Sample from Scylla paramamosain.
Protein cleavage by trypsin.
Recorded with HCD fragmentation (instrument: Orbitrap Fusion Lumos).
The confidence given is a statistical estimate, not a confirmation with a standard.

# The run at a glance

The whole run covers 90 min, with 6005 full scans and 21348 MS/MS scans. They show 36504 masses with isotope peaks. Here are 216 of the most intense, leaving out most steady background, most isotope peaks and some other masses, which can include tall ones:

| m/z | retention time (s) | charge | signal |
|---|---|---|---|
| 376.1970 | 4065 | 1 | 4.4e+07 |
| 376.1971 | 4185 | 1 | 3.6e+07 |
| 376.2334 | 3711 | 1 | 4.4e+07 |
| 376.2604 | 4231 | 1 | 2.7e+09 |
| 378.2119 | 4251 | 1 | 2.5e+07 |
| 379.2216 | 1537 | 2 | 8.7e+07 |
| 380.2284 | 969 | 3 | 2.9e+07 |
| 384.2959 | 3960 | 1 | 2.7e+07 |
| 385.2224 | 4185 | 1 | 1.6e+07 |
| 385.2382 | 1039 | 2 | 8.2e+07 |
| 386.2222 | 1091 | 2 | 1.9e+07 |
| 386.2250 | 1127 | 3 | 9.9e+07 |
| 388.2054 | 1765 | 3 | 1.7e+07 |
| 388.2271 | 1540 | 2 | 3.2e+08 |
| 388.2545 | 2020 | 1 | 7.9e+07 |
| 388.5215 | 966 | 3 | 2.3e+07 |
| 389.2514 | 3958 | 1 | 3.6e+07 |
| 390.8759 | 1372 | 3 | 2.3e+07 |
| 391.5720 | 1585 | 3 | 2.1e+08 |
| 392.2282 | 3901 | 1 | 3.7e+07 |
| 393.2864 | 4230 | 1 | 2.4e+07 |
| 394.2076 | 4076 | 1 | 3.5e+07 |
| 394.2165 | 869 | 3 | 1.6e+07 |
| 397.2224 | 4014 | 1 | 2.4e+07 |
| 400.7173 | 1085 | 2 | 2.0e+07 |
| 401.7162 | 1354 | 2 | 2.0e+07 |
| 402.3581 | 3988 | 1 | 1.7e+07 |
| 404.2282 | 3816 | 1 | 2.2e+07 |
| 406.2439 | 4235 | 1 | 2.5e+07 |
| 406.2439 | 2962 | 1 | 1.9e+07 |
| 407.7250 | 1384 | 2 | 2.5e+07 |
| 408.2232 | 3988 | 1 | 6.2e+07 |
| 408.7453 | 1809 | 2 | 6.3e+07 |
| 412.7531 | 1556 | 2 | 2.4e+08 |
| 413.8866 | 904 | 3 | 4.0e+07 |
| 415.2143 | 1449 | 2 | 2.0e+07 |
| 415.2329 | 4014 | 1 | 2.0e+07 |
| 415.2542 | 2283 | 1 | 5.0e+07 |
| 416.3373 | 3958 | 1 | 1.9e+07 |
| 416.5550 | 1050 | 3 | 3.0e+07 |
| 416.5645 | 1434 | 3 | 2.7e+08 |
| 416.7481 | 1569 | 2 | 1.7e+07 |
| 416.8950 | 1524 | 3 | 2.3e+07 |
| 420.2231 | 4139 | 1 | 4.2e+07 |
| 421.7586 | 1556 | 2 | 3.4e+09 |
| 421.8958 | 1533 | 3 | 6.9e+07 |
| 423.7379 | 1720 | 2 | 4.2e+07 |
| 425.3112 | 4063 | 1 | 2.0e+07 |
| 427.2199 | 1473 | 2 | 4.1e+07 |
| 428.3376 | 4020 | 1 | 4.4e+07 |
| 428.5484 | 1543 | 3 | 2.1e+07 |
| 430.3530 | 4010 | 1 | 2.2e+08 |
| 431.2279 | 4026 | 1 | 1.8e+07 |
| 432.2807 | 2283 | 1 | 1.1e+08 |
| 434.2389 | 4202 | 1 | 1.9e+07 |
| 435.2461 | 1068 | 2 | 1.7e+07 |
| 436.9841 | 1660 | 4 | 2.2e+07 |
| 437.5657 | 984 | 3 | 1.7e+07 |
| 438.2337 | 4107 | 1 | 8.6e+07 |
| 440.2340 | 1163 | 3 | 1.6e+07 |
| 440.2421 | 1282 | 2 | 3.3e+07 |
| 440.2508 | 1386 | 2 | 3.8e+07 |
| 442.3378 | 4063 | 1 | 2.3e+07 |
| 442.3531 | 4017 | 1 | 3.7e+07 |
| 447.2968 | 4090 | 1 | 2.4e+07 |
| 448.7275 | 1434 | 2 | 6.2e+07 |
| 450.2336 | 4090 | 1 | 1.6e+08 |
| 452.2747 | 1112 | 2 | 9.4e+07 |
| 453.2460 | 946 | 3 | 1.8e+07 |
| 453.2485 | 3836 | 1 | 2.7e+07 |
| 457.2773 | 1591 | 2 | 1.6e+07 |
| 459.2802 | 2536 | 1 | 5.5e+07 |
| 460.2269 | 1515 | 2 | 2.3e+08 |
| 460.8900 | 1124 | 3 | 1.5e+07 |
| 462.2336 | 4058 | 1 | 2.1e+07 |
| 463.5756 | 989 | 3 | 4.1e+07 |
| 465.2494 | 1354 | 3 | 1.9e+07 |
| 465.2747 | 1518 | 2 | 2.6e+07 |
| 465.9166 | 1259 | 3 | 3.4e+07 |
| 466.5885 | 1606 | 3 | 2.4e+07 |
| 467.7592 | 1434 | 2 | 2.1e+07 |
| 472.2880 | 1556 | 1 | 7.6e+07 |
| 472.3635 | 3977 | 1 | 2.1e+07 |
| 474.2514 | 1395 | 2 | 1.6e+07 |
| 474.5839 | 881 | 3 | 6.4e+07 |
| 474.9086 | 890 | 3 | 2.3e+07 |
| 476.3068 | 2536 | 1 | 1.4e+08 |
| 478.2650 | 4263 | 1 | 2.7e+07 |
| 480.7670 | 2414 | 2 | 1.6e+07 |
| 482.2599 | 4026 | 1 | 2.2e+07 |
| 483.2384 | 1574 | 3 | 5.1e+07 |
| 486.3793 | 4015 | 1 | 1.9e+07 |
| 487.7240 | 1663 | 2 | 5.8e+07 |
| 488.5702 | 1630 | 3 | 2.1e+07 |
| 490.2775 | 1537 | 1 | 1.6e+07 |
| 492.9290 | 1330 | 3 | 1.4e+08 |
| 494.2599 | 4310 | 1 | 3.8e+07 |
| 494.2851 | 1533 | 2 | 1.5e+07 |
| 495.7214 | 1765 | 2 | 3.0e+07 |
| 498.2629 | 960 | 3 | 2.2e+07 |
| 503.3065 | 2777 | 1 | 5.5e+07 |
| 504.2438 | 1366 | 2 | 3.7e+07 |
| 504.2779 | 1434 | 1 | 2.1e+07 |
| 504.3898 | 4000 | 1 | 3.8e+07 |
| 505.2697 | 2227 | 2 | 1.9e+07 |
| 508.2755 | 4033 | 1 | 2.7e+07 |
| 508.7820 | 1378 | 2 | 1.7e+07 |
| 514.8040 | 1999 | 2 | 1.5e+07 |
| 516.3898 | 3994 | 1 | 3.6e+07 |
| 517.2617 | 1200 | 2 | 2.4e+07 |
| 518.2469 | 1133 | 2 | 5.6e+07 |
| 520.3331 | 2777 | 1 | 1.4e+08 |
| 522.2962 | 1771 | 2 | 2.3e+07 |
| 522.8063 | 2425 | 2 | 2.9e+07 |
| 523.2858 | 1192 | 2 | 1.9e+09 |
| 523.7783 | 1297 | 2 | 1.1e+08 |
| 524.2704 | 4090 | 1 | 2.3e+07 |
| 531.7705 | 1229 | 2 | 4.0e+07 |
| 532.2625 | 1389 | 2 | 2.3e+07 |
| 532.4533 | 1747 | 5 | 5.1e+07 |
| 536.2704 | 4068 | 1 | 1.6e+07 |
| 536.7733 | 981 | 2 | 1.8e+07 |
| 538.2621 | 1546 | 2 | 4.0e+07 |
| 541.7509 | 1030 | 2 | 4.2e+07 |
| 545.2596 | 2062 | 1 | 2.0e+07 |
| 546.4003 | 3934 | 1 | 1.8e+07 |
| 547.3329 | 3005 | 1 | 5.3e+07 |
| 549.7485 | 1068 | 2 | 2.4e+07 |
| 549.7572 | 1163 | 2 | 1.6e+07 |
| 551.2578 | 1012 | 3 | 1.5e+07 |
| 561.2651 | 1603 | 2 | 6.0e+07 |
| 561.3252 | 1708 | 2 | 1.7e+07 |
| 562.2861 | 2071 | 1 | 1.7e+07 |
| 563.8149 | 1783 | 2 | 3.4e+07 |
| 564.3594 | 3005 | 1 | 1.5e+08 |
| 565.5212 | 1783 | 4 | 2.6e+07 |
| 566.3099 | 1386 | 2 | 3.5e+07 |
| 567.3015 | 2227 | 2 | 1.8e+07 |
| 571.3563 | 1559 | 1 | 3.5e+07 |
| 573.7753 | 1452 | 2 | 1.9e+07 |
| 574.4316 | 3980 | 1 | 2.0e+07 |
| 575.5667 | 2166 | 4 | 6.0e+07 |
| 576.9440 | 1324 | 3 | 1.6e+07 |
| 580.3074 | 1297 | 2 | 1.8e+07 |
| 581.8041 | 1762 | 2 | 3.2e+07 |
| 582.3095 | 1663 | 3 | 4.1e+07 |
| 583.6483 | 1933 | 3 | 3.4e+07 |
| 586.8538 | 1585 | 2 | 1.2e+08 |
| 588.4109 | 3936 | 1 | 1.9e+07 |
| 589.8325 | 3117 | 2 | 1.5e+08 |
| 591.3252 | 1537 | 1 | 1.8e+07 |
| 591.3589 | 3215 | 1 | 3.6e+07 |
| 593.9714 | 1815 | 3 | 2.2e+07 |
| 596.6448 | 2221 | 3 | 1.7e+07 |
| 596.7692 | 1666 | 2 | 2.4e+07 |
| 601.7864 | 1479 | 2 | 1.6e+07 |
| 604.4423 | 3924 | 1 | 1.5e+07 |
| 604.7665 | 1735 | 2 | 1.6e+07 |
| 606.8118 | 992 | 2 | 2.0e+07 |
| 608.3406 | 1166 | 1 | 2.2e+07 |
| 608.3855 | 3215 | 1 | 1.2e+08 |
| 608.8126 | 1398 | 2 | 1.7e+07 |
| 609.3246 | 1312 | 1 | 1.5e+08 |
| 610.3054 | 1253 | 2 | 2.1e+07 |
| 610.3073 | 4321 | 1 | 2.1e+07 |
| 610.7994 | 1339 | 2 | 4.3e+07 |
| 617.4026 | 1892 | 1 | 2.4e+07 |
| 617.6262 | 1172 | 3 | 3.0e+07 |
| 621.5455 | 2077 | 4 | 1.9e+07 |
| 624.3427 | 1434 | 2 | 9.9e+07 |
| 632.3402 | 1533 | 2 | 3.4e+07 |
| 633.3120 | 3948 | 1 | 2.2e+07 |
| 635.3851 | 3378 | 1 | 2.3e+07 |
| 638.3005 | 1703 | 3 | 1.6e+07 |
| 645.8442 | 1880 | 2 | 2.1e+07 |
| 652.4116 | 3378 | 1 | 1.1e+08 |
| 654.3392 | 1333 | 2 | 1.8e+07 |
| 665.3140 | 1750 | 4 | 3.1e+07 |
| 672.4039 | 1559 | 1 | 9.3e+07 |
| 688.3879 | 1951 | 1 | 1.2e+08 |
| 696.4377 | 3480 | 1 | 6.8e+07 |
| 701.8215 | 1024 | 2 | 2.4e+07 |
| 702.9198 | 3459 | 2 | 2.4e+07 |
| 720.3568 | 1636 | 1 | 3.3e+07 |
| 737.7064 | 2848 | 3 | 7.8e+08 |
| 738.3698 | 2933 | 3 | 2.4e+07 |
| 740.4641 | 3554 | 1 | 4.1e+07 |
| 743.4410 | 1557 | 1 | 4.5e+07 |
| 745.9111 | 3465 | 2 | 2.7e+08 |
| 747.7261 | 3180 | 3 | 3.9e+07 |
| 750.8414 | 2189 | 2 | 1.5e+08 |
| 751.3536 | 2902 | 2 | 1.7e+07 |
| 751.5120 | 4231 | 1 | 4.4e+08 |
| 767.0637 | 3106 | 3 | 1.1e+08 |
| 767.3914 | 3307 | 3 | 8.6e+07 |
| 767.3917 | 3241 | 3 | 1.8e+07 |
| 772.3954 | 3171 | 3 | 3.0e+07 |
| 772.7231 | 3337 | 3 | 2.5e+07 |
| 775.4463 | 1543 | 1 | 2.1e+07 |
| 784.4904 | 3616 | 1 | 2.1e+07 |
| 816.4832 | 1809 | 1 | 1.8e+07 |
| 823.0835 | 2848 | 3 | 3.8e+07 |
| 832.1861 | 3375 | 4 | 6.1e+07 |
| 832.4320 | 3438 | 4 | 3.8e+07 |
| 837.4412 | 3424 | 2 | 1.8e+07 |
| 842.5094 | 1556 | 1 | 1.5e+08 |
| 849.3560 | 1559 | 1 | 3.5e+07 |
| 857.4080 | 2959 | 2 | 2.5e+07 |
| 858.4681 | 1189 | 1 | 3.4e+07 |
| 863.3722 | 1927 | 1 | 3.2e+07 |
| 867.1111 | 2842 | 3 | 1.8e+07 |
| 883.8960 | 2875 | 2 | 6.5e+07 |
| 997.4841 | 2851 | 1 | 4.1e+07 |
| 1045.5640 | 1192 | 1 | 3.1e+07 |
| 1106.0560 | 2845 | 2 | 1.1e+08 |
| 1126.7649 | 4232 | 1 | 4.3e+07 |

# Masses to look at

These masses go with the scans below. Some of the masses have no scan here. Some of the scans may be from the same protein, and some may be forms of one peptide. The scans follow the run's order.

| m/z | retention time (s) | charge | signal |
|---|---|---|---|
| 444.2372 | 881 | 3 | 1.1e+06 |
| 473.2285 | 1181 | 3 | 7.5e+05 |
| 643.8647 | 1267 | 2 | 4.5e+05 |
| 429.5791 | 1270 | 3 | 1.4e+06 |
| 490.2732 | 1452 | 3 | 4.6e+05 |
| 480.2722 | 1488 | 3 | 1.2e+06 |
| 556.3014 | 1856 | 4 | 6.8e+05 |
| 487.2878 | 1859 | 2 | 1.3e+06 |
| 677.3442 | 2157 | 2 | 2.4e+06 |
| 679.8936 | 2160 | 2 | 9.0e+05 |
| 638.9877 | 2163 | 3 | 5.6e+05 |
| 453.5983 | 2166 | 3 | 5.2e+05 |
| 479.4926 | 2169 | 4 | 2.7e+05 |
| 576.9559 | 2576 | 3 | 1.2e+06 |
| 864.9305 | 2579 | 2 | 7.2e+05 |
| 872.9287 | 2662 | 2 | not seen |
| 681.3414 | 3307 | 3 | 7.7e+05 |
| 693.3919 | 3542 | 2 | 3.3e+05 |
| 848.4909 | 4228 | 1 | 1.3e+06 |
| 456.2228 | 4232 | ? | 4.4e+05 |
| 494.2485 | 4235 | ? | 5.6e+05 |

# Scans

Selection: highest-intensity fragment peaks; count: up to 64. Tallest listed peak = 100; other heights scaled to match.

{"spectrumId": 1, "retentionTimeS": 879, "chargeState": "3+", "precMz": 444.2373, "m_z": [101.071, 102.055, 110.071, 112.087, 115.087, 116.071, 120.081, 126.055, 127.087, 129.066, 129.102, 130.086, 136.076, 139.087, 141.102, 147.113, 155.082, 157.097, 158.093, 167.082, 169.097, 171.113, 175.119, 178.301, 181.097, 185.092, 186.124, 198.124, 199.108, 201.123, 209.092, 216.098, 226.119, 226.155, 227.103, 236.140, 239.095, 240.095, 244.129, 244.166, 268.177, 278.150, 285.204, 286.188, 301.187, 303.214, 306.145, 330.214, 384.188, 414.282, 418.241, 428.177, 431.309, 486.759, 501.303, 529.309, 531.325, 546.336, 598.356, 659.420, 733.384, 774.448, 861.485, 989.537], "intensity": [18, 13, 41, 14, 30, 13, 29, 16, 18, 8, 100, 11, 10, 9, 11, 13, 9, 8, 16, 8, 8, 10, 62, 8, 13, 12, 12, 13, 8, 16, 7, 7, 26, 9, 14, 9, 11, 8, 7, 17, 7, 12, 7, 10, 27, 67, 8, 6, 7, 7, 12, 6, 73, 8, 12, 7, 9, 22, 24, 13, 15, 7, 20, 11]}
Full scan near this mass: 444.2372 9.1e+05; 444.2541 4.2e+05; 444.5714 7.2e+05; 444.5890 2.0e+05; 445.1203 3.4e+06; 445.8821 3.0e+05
Peptide matches:
1) [Acetyl]-TTPQSDLDKRK | 99%
Source protein: Alpha-1,4 glucan phosphorylase (O3P69_009645, A0AAW0SUC6)
Annotated peaks: 101.07 is Q immonium; 112.09 is R-NH3 immonium; 116.07 is a1; 129.10 is y1-H2O; 130.09 is y1-NH3; 147.11 is y1; 227.10 is b2-H2O; 285.20 is y2-H2O; 286.19 is y2-NH3; 303.21 is y2; 330.21 is y5++; 414.28 is y3-NH3; 428.18 is int(PQSD); 431.31 is y3; 486.76 is y8-NH3++; 529.31 is y4-NH3; 546.34 is y4; 659.42 is y5; 774.45 is y6; 861.49 is y7; 989.54 is y8

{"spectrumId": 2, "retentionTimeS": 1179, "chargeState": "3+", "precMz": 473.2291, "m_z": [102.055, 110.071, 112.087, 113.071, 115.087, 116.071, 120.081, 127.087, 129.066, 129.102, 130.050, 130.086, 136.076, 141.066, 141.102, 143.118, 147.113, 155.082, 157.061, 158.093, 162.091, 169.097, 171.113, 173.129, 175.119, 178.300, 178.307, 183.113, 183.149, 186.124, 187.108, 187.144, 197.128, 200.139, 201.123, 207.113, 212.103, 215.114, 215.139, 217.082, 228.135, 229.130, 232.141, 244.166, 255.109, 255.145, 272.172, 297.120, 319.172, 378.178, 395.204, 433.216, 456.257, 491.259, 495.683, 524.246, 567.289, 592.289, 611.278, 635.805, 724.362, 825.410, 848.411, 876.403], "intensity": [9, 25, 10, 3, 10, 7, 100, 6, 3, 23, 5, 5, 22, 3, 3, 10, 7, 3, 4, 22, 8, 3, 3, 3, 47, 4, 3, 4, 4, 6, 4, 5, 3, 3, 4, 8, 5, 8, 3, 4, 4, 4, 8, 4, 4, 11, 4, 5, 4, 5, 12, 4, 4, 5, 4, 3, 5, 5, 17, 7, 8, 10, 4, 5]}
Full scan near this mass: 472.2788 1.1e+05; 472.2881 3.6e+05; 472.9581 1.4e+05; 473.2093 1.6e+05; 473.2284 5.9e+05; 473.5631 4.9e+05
Peptide matches:
1) FSSDRTISEYGR | 99%
Source protein: Alpha-1,4 glucan phosphorylase (O3P69_009645, A0AAW0SUC6)
Annotated peaks: 102.06 is E immonium; 112.09 is R-NH3 immonium; 120.08 is F immonium; 136.08 is Y immonium; 158.09 is y1-NH3; 173.13 is int(IS-CO); 175.12 is y1; 183.11 is int(IS-H2O); 187.14 is int(TI-CO); 197.13 is int(TI-H2O); 201.12 is int(IS); 207.11 is a2; 215.11 is y2-NH3; 215.14 is int(TI); 217.08 is int(SE); 232.14 is y2; 378.18 is y3-NH3; 395.20 is y3; 491.26 is y8++; 524.25 is y4; 592.29 is y10++; 611.28 is y5; 635.81 is y11++; 724.36 is y6; 825.41 is y7

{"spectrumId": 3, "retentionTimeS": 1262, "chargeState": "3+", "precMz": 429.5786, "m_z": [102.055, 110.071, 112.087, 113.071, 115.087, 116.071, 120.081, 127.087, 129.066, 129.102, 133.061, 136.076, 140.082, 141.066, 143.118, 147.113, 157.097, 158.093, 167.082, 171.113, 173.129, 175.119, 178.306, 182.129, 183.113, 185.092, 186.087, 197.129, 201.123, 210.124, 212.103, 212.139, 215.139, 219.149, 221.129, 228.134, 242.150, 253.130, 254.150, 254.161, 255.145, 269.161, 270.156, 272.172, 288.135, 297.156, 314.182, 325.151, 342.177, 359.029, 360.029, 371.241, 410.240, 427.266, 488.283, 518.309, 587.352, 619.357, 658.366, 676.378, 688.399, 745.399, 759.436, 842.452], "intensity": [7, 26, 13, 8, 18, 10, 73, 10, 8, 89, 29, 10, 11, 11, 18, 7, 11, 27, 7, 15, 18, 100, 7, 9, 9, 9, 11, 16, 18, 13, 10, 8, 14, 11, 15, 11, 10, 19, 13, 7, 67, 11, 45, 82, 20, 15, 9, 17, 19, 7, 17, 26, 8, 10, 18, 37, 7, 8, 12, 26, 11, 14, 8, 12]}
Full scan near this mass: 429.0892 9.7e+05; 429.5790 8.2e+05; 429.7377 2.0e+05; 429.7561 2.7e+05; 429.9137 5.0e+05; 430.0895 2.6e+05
Peptide matches:
1) IKANPSGTFVPR | 98%
Source protein: Alpha-1,4 glucan phosphorylase (O3P69_009645, A0AAW0SUC6)
Annotated peaks: 112.09 is R-NH3 immonium; 120.08 is F immonium; 157.10 is int(PS-CO); 158.09 is y1-NH3; 167.08 is int(PS-H2O); 175.12 is y1; 185.09 is int(PS); 186.09 is int(AN); 197.13 is int(VP); 212.10 is int(NP); 254.15 is b5-NH3++; 254.16 is y2-H2O; 255.15 is y2-NH3; 272.17 is y2; 314.18 is int(KAN); 371.24 is y3; 410.24 is b4-NH3; 427.27 is b4; 518.31 is y4; 619.36 is y5; 658.37 is y6-H2O; 676.38 is y6; 745.40 is y7-H2O; 842.45 is y8-H2O

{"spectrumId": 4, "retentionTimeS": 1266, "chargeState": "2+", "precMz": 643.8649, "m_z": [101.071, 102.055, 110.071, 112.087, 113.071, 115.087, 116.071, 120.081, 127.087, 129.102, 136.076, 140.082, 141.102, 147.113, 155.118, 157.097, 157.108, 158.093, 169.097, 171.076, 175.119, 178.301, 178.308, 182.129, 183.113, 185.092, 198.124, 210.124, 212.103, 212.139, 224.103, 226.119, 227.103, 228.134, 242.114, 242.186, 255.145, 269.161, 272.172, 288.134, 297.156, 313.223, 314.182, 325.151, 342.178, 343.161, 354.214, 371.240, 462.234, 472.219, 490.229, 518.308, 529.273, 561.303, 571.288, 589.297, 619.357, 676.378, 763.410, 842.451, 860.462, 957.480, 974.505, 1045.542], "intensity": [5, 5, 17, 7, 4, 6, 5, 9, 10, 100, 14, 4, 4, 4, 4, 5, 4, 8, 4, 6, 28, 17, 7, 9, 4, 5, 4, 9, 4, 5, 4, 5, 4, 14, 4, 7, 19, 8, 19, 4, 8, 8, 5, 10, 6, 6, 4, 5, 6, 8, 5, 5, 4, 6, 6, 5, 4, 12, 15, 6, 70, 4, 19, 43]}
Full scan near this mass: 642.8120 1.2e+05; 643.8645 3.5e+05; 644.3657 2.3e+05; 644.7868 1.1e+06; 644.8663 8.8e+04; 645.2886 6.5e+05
Same neutral mass as scan 3, in a different charge state and at about the same time. Shared peaks include that scan's y1, y2, y3, y4, y5 and y6.
Peptide matches:
1) IKANPSGTFVPR | 99%
Source protein: Alpha-1,4 glucan phosphorylase (O3P69_009645, A0AAW0SUC6)
Annotated peaks: 112.09 is R-NH3 immonium; 120.08 is F immonium; 157.10 is int(PS-CO); 157.11 is y1-H2O; 158.09 is y1-NH3; 175.12 is y1; 185.09 is int(PS); 212.10 is int(NP); 224.10 is int(PSG-H2O); 242.11 is int(PSG); 242.19 is b2; 255.15 is y2-NH3; 272.17 is y2; 313.22 is b3; 314.18 is int(KAN); 343.16 is int(PSGT); 354.21 is y3-NH3; 371.24 is y3; 490.23 is int(PSGTF); 518.31 is y4; 589.30 is int(PSGTFV); 619.36 is y5; 676.38 is y6; 763.41 is y7; 842.45 is y8-H2O; 860.46 is y8; 957.48 is y9-NH3; 974.51 is y9; 1045.54 is y10

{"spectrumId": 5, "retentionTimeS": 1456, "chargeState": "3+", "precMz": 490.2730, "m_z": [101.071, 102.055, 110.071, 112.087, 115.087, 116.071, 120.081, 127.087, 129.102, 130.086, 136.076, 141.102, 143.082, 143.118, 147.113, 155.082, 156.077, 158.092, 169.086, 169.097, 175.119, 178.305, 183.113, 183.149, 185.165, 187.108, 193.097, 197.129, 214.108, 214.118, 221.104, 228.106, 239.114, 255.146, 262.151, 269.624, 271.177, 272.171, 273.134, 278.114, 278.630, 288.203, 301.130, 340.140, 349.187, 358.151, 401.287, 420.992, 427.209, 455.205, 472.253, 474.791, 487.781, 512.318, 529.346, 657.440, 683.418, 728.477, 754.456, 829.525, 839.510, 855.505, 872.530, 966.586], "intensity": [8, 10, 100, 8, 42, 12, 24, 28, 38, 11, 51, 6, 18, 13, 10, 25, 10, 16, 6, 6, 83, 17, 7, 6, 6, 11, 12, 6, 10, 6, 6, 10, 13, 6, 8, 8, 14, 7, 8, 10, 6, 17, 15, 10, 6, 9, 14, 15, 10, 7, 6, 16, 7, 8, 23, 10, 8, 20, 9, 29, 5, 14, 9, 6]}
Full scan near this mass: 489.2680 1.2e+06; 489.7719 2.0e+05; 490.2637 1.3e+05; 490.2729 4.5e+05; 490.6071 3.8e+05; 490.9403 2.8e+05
Peptide matches: unidentified

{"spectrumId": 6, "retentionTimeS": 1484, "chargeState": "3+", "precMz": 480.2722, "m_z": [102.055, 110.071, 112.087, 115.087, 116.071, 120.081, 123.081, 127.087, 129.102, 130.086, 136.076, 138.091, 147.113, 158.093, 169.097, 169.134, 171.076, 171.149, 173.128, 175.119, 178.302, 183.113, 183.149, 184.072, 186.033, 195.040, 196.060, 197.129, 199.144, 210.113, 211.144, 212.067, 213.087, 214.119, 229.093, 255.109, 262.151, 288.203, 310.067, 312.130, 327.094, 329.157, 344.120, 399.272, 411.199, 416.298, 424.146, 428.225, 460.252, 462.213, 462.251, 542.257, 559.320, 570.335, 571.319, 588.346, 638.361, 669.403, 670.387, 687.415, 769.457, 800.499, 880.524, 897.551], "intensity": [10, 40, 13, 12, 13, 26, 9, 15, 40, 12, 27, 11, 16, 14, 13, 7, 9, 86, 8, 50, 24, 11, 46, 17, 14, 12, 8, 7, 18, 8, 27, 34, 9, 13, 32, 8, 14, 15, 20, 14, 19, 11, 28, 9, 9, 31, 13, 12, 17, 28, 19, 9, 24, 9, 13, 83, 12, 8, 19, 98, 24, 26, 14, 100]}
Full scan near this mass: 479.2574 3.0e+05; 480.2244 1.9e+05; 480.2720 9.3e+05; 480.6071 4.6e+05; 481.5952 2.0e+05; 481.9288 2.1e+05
Peptide matches:
1) VVNNDPIVGDRLK | 99%
Source protein: Alpha-1,4 glucan phosphorylase (O3P69_009645, A0AAW0SUC6)
Annotated peaks: 112.09 is R-NH3 immonium; 129.10 is y1-H2O; 130.09 is y1-NH3; 147.11 is y1; 171.15 is a2; 199.14 is b2; 329.16 is int(GDR); 344.12 is int(NND); 399.27 is y3-NH3; 416.30 is y3; 428.23 is int(VGDR); 542.26 is b5; 570.34 is y5-H2O; 571.32 is y5-NH3; 588.35 is y5; 638.36 is int(PIVGDR); 669.40 is y6-H2O; 670.39 is y6-NH3; 687.42 is y6; 800.50 is y7; 880.52 is y8-NH3; 897.55 is y8

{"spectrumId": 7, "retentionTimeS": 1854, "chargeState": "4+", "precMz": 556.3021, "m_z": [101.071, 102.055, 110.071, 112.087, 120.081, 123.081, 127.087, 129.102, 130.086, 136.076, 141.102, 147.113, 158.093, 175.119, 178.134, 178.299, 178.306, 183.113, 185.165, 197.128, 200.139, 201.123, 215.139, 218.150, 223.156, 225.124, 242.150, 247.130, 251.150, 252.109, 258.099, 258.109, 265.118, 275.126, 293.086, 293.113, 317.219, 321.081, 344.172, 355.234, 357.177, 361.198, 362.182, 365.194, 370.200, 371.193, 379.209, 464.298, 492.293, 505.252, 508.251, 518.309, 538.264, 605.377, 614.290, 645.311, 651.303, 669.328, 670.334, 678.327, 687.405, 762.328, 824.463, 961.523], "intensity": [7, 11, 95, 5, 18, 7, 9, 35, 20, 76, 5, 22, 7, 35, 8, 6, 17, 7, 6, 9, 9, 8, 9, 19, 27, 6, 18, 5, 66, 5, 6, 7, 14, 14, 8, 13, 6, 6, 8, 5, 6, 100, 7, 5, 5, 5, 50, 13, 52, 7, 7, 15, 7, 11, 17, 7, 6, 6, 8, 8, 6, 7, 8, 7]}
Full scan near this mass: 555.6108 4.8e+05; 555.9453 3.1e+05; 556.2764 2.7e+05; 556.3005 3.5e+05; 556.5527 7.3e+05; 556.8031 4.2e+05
Peptide matches:
1) HLQIIYEINHHHLQEVAK | 99%
Source protein: Alpha-1,4 glucan phosphorylase (O3P69_009645, A0AAW0SUC6)
Annotated peaks: 101.07 is Q immonium; 102.06 is E immonium; 110.07 is H immonium; 129.10 is y1-H2O; 130.09 is y1-NH3; 136.08 is Y immonium; 147.11 is y1; 200.14 is y2-H2O; 201.12 is y2-NH3; 218.15 is y2; 223.16 is a2; 242.15 is int(LQ); 247.13 is int(HH-CO); 251.15 is b2; 252.11 is int(NH); 258.11 is int(QE); 265.12 is int(YE-CO); 275.13 is int(HH); 293.11 is int(YE); 317.22 is y3; 355.23 is int(LQI); 357.18 is int(EIN); 361.20 is b3-H2O; 362.18 is b3-NH3; 365.19 is int(INH); 371.19 is int(LQE); 379.21 is b3; 464.30 is a4; 492.29 is b4; 508.25 is int(HLQE); 605.38 is b5; 687.41 is y6; 824.46 is y7; 961.52 is y8

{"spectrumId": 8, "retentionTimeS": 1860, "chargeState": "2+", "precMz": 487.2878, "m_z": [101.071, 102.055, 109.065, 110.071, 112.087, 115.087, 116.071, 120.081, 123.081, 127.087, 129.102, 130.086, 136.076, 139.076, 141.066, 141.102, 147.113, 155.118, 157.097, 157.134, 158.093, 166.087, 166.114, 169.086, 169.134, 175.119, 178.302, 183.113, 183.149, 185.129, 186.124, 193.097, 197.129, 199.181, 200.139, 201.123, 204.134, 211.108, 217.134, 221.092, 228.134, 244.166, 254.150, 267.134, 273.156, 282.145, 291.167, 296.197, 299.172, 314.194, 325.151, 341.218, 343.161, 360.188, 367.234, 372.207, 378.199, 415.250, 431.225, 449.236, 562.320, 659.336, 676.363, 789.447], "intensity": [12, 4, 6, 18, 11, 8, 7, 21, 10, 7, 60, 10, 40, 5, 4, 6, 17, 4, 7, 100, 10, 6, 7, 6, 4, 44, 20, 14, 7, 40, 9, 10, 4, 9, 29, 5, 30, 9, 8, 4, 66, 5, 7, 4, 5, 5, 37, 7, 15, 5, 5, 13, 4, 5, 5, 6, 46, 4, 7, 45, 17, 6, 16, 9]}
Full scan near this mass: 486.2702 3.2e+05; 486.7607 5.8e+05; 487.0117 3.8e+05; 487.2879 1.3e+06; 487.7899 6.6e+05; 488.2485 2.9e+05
Peptide matches:
1) ALLNIASSGK | 99%
Source protein: Alpha-1,4 glucan phosphorylase (O3P69_009645, A0AAW0SUC6)
Annotated peaks: 129.10 is y1-H2O; 130.09 is y1-NH3; 147.11 is y1; 157.13 is a2; 185.13 is b2; 186.12 is y2-H2O; 200.14 is int(LN-CO); 204.13 is y2; 228.13 is int(LN); 273.16 is y3-H2O; 291.17 is y3; 299.17 is int(NIA); 341.22 is int(LLN); 360.19 is y4-H2O; 378.20 is y4; 431.23 is y5-H2O; 449.24 is y5; 562.32 is y6; 659.34 is y7-NH3; 676.36 is y7; 789.45 is y8

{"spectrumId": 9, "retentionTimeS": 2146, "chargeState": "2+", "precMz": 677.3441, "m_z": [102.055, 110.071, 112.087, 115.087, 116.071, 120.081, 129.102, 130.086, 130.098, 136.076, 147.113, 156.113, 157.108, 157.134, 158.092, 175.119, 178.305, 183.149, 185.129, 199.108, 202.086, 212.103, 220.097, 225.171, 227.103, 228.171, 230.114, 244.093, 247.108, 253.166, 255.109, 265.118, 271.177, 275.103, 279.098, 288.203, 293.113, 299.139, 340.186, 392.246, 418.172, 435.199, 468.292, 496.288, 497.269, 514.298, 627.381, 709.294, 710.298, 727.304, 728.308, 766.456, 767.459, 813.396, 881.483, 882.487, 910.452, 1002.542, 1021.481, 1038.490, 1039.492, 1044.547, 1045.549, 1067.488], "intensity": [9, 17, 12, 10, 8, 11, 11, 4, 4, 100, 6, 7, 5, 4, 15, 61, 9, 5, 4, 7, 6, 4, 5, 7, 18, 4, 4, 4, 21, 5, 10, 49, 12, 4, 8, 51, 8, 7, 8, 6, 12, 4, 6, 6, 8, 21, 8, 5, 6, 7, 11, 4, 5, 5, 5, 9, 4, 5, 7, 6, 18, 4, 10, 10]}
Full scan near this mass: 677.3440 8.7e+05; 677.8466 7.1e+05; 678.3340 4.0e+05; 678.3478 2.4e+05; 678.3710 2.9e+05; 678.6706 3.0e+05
Peptide matches:
1) EYYDRLPELR | 70%
2) EYYDRIPELR | 30%
The I/L forms fit the peaks equally well.
Source protein: Alpha-1,4 glucan phosphorylase (O3P69_009645, A0AAW0SUC6)
Annotated peaks (first sequence): 102.06 is a1; 112.09 is R-NH3 immonium; 136.08 is Y immonium; 157.11 is y1-H2O; 158.09 is y1-NH3; 175.12 is y1; 199.11 is int(PE-CO); 227.10 is int(PE); 265.12 is a2; 271.18 is y2-NH3; 275.10 is b2-H2O; 279.10 is int(YD); 288.20 is y2; 293.11 is b2; 340.19 is int(LPE); 392.25 is y6++; 435.20 is int(YDR); 496.29 is y4-H2O; 497.27 is y4-NH3; 514.30 is y4; 627.38 is y5; 709.29 is b5-H2O; 727.30 is b5; 766.46 is y6-NH3; 881.48 is y7-NH3; 1044.55 is y8-NH3

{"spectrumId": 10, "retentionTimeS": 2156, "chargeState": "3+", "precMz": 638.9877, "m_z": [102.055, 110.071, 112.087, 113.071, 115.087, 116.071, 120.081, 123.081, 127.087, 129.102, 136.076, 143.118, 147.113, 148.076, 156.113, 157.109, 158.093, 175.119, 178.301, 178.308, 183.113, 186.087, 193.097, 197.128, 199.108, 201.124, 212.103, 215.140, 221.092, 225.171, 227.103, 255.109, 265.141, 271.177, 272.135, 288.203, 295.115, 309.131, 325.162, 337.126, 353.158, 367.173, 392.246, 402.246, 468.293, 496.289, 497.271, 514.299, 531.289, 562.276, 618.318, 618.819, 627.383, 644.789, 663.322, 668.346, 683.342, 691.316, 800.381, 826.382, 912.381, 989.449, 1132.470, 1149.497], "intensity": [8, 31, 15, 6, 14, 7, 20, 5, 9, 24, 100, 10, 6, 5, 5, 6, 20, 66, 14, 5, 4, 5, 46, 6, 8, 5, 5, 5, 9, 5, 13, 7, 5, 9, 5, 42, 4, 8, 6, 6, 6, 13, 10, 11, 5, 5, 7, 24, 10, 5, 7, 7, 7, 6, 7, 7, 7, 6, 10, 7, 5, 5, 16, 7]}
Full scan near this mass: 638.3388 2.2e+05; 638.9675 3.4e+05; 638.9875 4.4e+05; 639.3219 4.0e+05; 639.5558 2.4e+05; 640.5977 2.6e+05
Peptide matches:
1) GYNAREYYDRLPELR | 99%
Source protein: Alpha-1,4 glucan phosphorylase (O3P69_009645, A0AAW0SUC6)
Annotated peaks: 102.06 is E immonium; 112.09 is R-NH3 immonium; 136.08 is Y immonium; 157.11 is y1-H2O; 158.09 is y1-NH3; 175.12 is y1; 186.09 is int(NA); 193.10 is a2; 199.11 is int(PE-CO); 221.09 is b2; 227.10 is int(PE); 271.18 is y2-NH3; 272.14 is int(DR); 288.20 is y2; 392.25 is y6++; 496.29 is y4-H2O; 497.27 is y4-NH3; 514.30 is y4; 531.29 is y8++; 562.28 is b5; 627.38 is y5; 644.79 is b10++; 663.32 is a6; 691.32 is b6; 1132.47 is b9

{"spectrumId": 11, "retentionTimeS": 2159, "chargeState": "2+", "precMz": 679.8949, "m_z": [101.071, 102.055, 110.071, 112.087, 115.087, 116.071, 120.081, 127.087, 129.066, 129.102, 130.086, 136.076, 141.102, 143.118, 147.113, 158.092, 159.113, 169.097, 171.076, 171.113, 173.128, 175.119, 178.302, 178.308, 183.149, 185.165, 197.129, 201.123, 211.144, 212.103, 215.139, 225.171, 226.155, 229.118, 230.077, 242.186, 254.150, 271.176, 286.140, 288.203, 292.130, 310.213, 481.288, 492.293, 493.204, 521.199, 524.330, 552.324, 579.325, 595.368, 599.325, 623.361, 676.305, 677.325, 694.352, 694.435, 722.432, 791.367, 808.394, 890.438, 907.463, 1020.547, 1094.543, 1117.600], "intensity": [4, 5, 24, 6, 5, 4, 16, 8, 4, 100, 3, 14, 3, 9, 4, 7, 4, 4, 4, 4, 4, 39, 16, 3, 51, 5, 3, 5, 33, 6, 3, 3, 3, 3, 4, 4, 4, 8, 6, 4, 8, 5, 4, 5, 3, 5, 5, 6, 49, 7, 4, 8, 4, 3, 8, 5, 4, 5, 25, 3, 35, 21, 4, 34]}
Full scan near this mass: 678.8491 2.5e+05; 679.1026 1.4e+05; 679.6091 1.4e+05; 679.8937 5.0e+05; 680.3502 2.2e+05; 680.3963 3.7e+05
Peptide matches:
1) LKPLVNDSGFIR | 98%
Source protein: Alpha-1,4 glucan phosphorylase (O3P69_009645, A0AAW0SUC6)
Annotated peaks: 112.09 is R-NH3 immonium; 120.08 is F immonium; 158.09 is y1-NH3; 175.12 is y1; 242.19 is b2; 271.18 is y2-NH3; 288.20 is y2; 292.13 is int(SGF); 310.21 is int(PLV); 492.29 is y4; 579.33 is y5; 677.33 is y6-NH3; 694.35 is y6; 791.37 is y7-NH3; 808.39 is y7; 890.44 is y8-NH3; 907.46 is y8; 1020.55 is y9; 1117.60 is y10

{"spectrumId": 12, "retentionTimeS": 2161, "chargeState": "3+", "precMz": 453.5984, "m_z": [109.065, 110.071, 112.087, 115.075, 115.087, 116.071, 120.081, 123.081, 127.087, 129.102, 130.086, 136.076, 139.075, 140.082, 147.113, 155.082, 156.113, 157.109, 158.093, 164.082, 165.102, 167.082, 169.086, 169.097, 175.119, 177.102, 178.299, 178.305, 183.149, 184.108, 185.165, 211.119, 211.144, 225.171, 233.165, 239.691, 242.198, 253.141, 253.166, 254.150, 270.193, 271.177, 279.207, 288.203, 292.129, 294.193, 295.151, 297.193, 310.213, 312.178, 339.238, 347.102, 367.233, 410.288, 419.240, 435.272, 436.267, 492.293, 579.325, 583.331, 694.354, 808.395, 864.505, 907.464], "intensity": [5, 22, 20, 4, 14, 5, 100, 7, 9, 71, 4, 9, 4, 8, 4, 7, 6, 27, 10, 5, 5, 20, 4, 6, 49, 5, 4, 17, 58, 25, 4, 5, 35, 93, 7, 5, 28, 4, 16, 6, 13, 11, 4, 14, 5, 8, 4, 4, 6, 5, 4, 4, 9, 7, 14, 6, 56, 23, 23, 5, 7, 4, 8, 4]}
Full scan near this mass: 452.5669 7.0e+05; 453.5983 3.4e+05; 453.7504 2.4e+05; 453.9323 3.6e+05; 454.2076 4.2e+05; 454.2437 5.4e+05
The same neutral mass as scan 11, in a different charge state and at about the same time. Shared peaks include that scan's y1, y2, y4, y5, y6, y7 and y8.
Peptide matches:
1) LKPLVNDSGFIR | 99%
Source protein: Alpha-1,4 glucan phosphorylase (O3P69_009645, A0AAW0SUC6)
Annotated peaks: 112.09 is R-NH3 immonium; 120.08 is F immonium; 157.11 is y1-H2O; 158.09 is y1-NH3; 175.12 is y1; 270.19 is y2-H2O; 271.18 is y2-NH3; 288.20 is y2; 292.13 is int(SGF); 310.21 is int(PLV); 339.24 is b3; 435.27 is y3; 492.29 is y4; 579.33 is y5; 694.35 is y6; 808.40 is y7; 907.46 is y8

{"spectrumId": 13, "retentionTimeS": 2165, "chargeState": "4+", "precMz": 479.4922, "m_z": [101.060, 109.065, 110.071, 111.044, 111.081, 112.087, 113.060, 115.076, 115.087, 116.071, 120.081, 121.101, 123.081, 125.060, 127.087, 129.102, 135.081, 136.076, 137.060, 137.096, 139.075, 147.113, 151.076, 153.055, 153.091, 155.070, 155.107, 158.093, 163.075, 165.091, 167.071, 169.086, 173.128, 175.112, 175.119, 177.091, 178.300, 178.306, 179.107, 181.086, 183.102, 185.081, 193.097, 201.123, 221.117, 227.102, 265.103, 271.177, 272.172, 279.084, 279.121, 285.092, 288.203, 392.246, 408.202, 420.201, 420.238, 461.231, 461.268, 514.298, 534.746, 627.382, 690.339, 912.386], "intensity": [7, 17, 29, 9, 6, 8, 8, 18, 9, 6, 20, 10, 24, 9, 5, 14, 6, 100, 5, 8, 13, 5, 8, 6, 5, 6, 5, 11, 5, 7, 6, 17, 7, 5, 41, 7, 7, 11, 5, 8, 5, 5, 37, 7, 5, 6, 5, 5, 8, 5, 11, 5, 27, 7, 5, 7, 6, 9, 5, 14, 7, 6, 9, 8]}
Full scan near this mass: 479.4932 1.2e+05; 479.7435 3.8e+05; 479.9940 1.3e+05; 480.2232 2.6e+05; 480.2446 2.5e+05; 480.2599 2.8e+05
The same neutral mass as scan 10, at another charge and at about the same time. Shared peaks include that scan's y1, y2, y4, y5 and y6++.
Peptide matches:
1) GYNAREYYDRLPELR | 90%
Source protein: Alpha-1,4 glucan phosphorylase (O3P69_009645, A0AAW0SUC6)
Annotated peaks: 112.09 is R-NH3 immonium; 136.08 is Y immonium; 158.09 is y1-NH3; 175.12 is y1; 193.10 is a2; 271.18 is y2-NH3; 288.20 is y2; 392.25 is y6++; 514.30 is y4; 627.38 is y5

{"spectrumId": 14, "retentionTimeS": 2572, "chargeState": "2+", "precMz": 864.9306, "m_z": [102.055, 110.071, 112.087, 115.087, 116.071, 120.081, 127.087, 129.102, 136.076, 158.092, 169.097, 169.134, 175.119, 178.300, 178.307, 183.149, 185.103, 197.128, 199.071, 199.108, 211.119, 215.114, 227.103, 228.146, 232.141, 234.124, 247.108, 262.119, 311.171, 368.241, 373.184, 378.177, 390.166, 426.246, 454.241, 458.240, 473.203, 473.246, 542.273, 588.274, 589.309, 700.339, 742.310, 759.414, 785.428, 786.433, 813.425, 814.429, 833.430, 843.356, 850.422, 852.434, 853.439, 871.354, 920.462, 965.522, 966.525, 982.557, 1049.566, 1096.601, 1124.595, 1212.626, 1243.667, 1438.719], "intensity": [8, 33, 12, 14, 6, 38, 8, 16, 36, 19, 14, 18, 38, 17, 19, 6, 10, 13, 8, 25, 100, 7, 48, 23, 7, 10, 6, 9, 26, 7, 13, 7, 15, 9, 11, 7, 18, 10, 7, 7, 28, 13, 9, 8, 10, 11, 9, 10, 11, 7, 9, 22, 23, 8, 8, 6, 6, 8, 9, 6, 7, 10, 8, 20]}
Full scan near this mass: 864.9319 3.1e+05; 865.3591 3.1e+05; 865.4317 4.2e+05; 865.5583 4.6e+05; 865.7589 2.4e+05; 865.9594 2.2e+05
Peptide matches:
1) ARPEYM[Oxidation]IPVNFYGR | 99%
Source protein: Alpha-1,4 glucan phosphorylase (O3P69_009645, A0AAW0SUC6)
Annotated peaks: 102.06 is E immonium; 112.09 is R-NH3 immonium; 120.08 is F immonium; 136.08 is Y immonium; 158.09 is y1-NH3; 175.12 is y1; 211.12 is b2-NH3; 215.11 is y2-NH3; 228.15 is b2; 232.14 is y2; 311.17 is int(PVN); 378.18 is y3-NH3; 390.17 is int(PEY); 426.25 is a4; 454.24 is b4; 458.24 is int(PVNF); 542.27 is y4; 700.34 is b6-CH4SO; 813.43 is b7-CH4SO; 852.43 is y7; 853.44 is y7 iso1; 965.52 is y8; 966.53 is y8 iso1

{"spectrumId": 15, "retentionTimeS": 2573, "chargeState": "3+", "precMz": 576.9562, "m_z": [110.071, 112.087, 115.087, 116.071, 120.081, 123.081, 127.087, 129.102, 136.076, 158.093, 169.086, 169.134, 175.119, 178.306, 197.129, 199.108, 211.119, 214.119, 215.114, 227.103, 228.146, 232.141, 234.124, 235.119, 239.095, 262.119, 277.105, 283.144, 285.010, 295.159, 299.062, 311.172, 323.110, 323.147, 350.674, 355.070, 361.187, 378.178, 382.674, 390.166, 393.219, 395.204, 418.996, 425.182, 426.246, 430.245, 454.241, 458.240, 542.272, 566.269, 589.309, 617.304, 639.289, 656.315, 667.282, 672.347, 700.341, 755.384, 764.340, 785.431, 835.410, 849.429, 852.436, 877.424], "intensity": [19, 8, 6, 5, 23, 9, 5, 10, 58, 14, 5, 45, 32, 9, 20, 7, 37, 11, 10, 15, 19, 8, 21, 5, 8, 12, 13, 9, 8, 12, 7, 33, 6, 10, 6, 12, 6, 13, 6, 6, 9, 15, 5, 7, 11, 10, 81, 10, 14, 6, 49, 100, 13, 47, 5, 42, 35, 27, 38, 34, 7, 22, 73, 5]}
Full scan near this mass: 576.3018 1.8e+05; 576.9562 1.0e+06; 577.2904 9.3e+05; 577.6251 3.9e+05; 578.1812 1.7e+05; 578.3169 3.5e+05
Same neutral mass as scan 14, in a different charge state and at about the same time. The peaks in common include that scan's b2, b4, y1, y2, y4 and y7.
Peptide matches:
1) ARPEYM[Oxidation]IPVNFYGR | 99%
Source protein: Alpha-1,4 glucan phosphorylase (O3P69_009645, A0AAW0SUC6)
Annotated peaks: 112.09 is R-NH3 immonium; 120.08 is F immonium; 136.08 is Y immonium; 158.09 is y1-NH3; 169.13 is int(PV-CO); 175.12 is y1; 197.13 is int(PV); 199.11 is int(PE-CO); 211.12 is b2-NH3; 214.12 is int(VN); 215.11 is y2-NH3; 227.10 is int(PE); 228.15 is b2; 232.14 is y2; 234.12 is int(NF-CO); 262.12 is int(NF); 311.17 is int(PVN); 361.19 is int(VNF); 378.18 is y3-NH3; 382.67 is b6++; 390.17 is int(PEY); 395.20 is y3; 425.18 is int(NFY); 426.25 is a4; 454.24 is b4; 458.24 is int(PVNF); 542.27 is y4; 589.31 is a5; 617.30 is b5; 639.29 is y5-NH3; 656.32 is y5; 700.34 is b6-CH4SO; 755.38 is y6; 764.34 is b6; 835.41 is y7-NH3; 849.43 is a7; 852.44 is y7; 877.42 is b7

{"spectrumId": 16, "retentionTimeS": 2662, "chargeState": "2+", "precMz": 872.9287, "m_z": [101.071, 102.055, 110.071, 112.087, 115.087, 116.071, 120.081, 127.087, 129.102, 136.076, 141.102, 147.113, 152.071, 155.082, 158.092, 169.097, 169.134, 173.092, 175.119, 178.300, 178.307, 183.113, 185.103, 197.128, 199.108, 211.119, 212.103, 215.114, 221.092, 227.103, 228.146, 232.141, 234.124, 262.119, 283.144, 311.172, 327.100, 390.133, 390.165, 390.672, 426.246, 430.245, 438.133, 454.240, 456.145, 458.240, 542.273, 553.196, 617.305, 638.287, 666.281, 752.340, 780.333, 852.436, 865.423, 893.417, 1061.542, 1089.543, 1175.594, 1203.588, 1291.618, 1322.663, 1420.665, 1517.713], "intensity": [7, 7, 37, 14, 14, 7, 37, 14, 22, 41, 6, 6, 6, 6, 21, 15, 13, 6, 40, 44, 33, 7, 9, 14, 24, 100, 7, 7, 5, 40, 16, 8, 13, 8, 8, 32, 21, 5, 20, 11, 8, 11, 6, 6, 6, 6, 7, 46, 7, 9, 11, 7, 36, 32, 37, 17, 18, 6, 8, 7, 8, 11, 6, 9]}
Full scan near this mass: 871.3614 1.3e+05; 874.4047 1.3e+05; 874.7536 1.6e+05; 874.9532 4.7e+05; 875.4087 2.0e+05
Against scan 15, the neutral mass is about 16.00 Da heavier. Shared peaks include that scan's b2, b4, b5, y1, y2, y4 and y7. Shifted by that mass: that scan's b6 to 780.33, b7 to 893.42.
Peptide matches:
1) ARPEYM[Dioxidation]IPVNFYGR | 90%
Source protein: Alpha-1,4 glucan phosphorylase (O3P69_009645, A0AAW0SUC6)
Annotated peaks: 102.06 is E immonium; 112.09 is R-NH3 immonium; 120.08 is F immonium; 136.08 is Y immonium; 158.09 is y1-NH3; 175.12 is y1; 211.12 is b2-NH3; 215.11 is y2-NH3; 228.15 is b2; 232.14 is y2; 311.17 is int(PVN); 390.17 is int(PEY); 426.25 is a4; 438.13 is int(EYM[Dioxidation]-H2O); 454.24 is b4; 456.15 is int(EYM[Dioxidation]); 458.24 is int(PVNF); 542.27 is y4; 553.20 is int(PEYM[Dioxidation]); 617.31 is b5; 666.28 is int(PEYM[Dioxidation]I); 752.34 is a6; 780.33 is b6; 852.44 is y7; 865.42 is a7; 893.42 is b7; 1061.54 is a9; 1089.54 is b9; 1175.59 is a10; 1203.59 is b10; 1291.62 is y10; 1420.67 is y11; 1517.71 is y12

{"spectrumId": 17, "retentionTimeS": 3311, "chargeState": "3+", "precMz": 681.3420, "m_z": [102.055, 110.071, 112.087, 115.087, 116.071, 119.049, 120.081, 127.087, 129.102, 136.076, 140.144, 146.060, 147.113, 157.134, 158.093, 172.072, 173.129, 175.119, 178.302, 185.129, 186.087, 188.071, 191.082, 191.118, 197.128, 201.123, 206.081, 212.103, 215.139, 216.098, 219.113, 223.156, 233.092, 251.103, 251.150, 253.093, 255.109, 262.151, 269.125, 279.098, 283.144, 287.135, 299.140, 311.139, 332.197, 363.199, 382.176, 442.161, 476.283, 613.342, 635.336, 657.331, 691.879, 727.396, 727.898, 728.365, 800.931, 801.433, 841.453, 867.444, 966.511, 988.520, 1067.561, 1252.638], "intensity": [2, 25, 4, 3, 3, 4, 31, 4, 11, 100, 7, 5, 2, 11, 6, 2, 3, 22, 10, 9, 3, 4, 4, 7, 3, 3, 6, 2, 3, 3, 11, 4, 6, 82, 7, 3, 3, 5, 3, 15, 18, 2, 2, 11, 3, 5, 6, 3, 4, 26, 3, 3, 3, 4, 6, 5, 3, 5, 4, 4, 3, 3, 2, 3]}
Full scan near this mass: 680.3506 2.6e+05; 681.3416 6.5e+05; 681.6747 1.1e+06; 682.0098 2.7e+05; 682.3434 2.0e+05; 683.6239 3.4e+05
Peptide matches:
1) DYYFALANTVRDHLTSR | 99%
Source protein: Alpha-1,4 glucan phosphorylase (O3P69_009645, A0AAW0SUC6)
Annotated peaks: 110.07 is H immonium; 112.09 is R-NH3 immonium; 120.08 is F immonium; 136.08 is Y immonium; 157.13 is int(AL-CO); 158.09 is y1-NH3; 173.13 is int(TV-CO); 175.12 is y1; 185.13 is int(AL); 186.09 is int(AN); 191.12 is int(FA-CO); 197.13 is int(LT-H2O); 201.12 is int(TV); 215.14 is int(LT); 216.10 is int(NT); 219.11 is int(FA); 223.16 is int(HL-CO); 251.10 is a2; 251.15 is int(HL); 253.09 is int(DH); 262.15 is y2; 269.13 is int(ANT-H2O); 279.10 is b2; 283.14 is int(YF-CO); 287.14 is int(ANT); 311.14 is int(YF); 332.20 is int(FAL); 363.20 is y3; 382.18 is int(YFA); 442.16 is b3; 476.28 is y4; 613.34 is y5; 635.34 is y11++; 691.88 is y12++; 727.40 is y13++; 727.90 is y13++ iso1; 728.37 is y6; 800.93 is y14++; 801.43 is y14++ iso1; 867.44 is y7-NH3; 966.51 is y8-NH3; 1067.56 is y9-NH3; 1252.64 is y11-NH3

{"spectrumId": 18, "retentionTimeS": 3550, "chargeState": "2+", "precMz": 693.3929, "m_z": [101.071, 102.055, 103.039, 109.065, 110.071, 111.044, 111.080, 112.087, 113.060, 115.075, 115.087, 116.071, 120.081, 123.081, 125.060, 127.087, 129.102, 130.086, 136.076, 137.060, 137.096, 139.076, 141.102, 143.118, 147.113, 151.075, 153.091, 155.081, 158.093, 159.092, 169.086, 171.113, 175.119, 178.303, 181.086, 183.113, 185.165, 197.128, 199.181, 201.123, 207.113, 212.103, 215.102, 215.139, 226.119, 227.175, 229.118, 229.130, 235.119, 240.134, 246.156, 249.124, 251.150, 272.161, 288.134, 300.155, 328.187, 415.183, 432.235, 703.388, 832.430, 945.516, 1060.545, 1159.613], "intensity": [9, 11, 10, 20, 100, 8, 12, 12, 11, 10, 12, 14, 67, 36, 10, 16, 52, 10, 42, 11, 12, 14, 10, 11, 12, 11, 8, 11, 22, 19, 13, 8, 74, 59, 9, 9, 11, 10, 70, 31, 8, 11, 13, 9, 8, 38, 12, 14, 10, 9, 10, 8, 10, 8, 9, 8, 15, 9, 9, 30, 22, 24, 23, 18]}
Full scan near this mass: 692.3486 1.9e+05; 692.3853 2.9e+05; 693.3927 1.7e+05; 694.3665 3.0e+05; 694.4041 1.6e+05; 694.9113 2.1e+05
Peptide matches:
1) ILVDIEGLTWAR | 99%
Source protein: Alpha-1,4 glucan phosphorylase (O3P69_009645, A0AAW0SUC6)
Annotated peaks: 102.06 is E immonium; 112.09 is R-NH3 immonium; 158.09 is y1-NH3; 159.09 is W immonium; 175.12 is y1; 199.18 is a2; 227.18 is b2; 229.13 is y2-NH3; 246.16 is y2; 272.16 is int(GLT); 300.16 is int(IEG); 328.19 is int(LVD); 415.18 is int(DIEG); 432.24 is y3; 703.39 is y6; 832.43 is y7; 945.52 is y8; 1060.55 is y9; 1159.61 is y10

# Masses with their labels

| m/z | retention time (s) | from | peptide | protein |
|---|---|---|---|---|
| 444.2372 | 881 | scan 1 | [Acetyl]-TTPQSDLDKRK | Alpha-1,4 glucan phosphorylase (A0AAW0SUC6) |
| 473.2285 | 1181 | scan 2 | FSSDRTISEYGR | Alpha-1,4 glucan phosphorylase (A0AAW0SUC6) |
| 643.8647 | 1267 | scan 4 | IKANPSGTFVPR | Alpha-1,4 glucan phosphorylase (A0AAW0SUC6) |
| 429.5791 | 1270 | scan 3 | IKANPSGTFVPR | Alpha-1,4 glucan phosphorylase (A0AAW0SUC6) |
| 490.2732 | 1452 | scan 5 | not assigned | - |
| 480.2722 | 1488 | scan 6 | VVNNDPIVGDRLK | Alpha-1,4 glucan phosphorylase (A0AAW0SUC6) |
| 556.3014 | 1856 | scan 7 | HLQIIYEINHHHLQEVAK | Alpha-1,4 glucan phosphorylase (A0AAW0SUC6) |
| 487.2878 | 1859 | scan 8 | ALLNIASSGK | Alpha-1,4 glucan phosphorylase (A0AAW0SUC6) |
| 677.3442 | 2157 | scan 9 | EYYDRLPELR (I or L uncertain) | Alpha-1,4 glucan phosphorylase (A0AAW0SUC6) |
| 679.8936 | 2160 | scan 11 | LKPLVNDSGFIR | Alpha-1,4 glucan phosphorylase (A0AAW0SUC6) |
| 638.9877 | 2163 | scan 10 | GYNAREYYDRLPELR | Alpha-1,4 glucan phosphorylase (A0AAW0SUC6) |
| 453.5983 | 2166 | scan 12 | LKPLVNDSGFIR | Alpha-1,4 glucan phosphorylase (A0AAW0SUC6) |
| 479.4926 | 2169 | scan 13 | GYNAREYYDRLPELR | Alpha-1,4 glucan phosphorylase (A0AAW0SUC6) |
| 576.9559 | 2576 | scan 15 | ARPEYM[Oxidation]IPVNFYGR | Alpha-1,4 glucan phosphorylase (A0AAW0SUC6) |
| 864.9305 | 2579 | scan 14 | ARPEYM[Oxidation]IPVNFYGR | Alpha-1,4 glucan phosphorylase (A0AAW0SUC6) |
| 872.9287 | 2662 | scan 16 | ARPEYM[Dioxidation]IPVNFYGR | Alpha-1,4 glucan phosphorylase (A0AAW0SUC6) |
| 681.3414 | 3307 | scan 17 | DYYFALANTVRDHLTSR | Alpha-1,4 glucan phosphorylase (A0AAW0SUC6) |
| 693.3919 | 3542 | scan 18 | ILVDIEGLTWAR | Alpha-1,4 glucan phosphorylase (A0AAW0SUC6) |
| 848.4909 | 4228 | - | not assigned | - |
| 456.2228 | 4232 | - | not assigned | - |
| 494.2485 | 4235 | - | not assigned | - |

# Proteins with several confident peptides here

- Scans 1, 2, 3, 4, 6, 7, 8, 9, 10, 11, 12, 13, 14, 15, 16, 17 and 18: 12 peptides of Alpha-1,4 glucan phosphorylase (O3P69_009645, A0AAW0SUC6). These scans cover residues 2-12, 51-67, 193-206, 353-364, 400-417, 522-533, 591-602, 630-642, 726-740 and 802-823 of its 849 residues.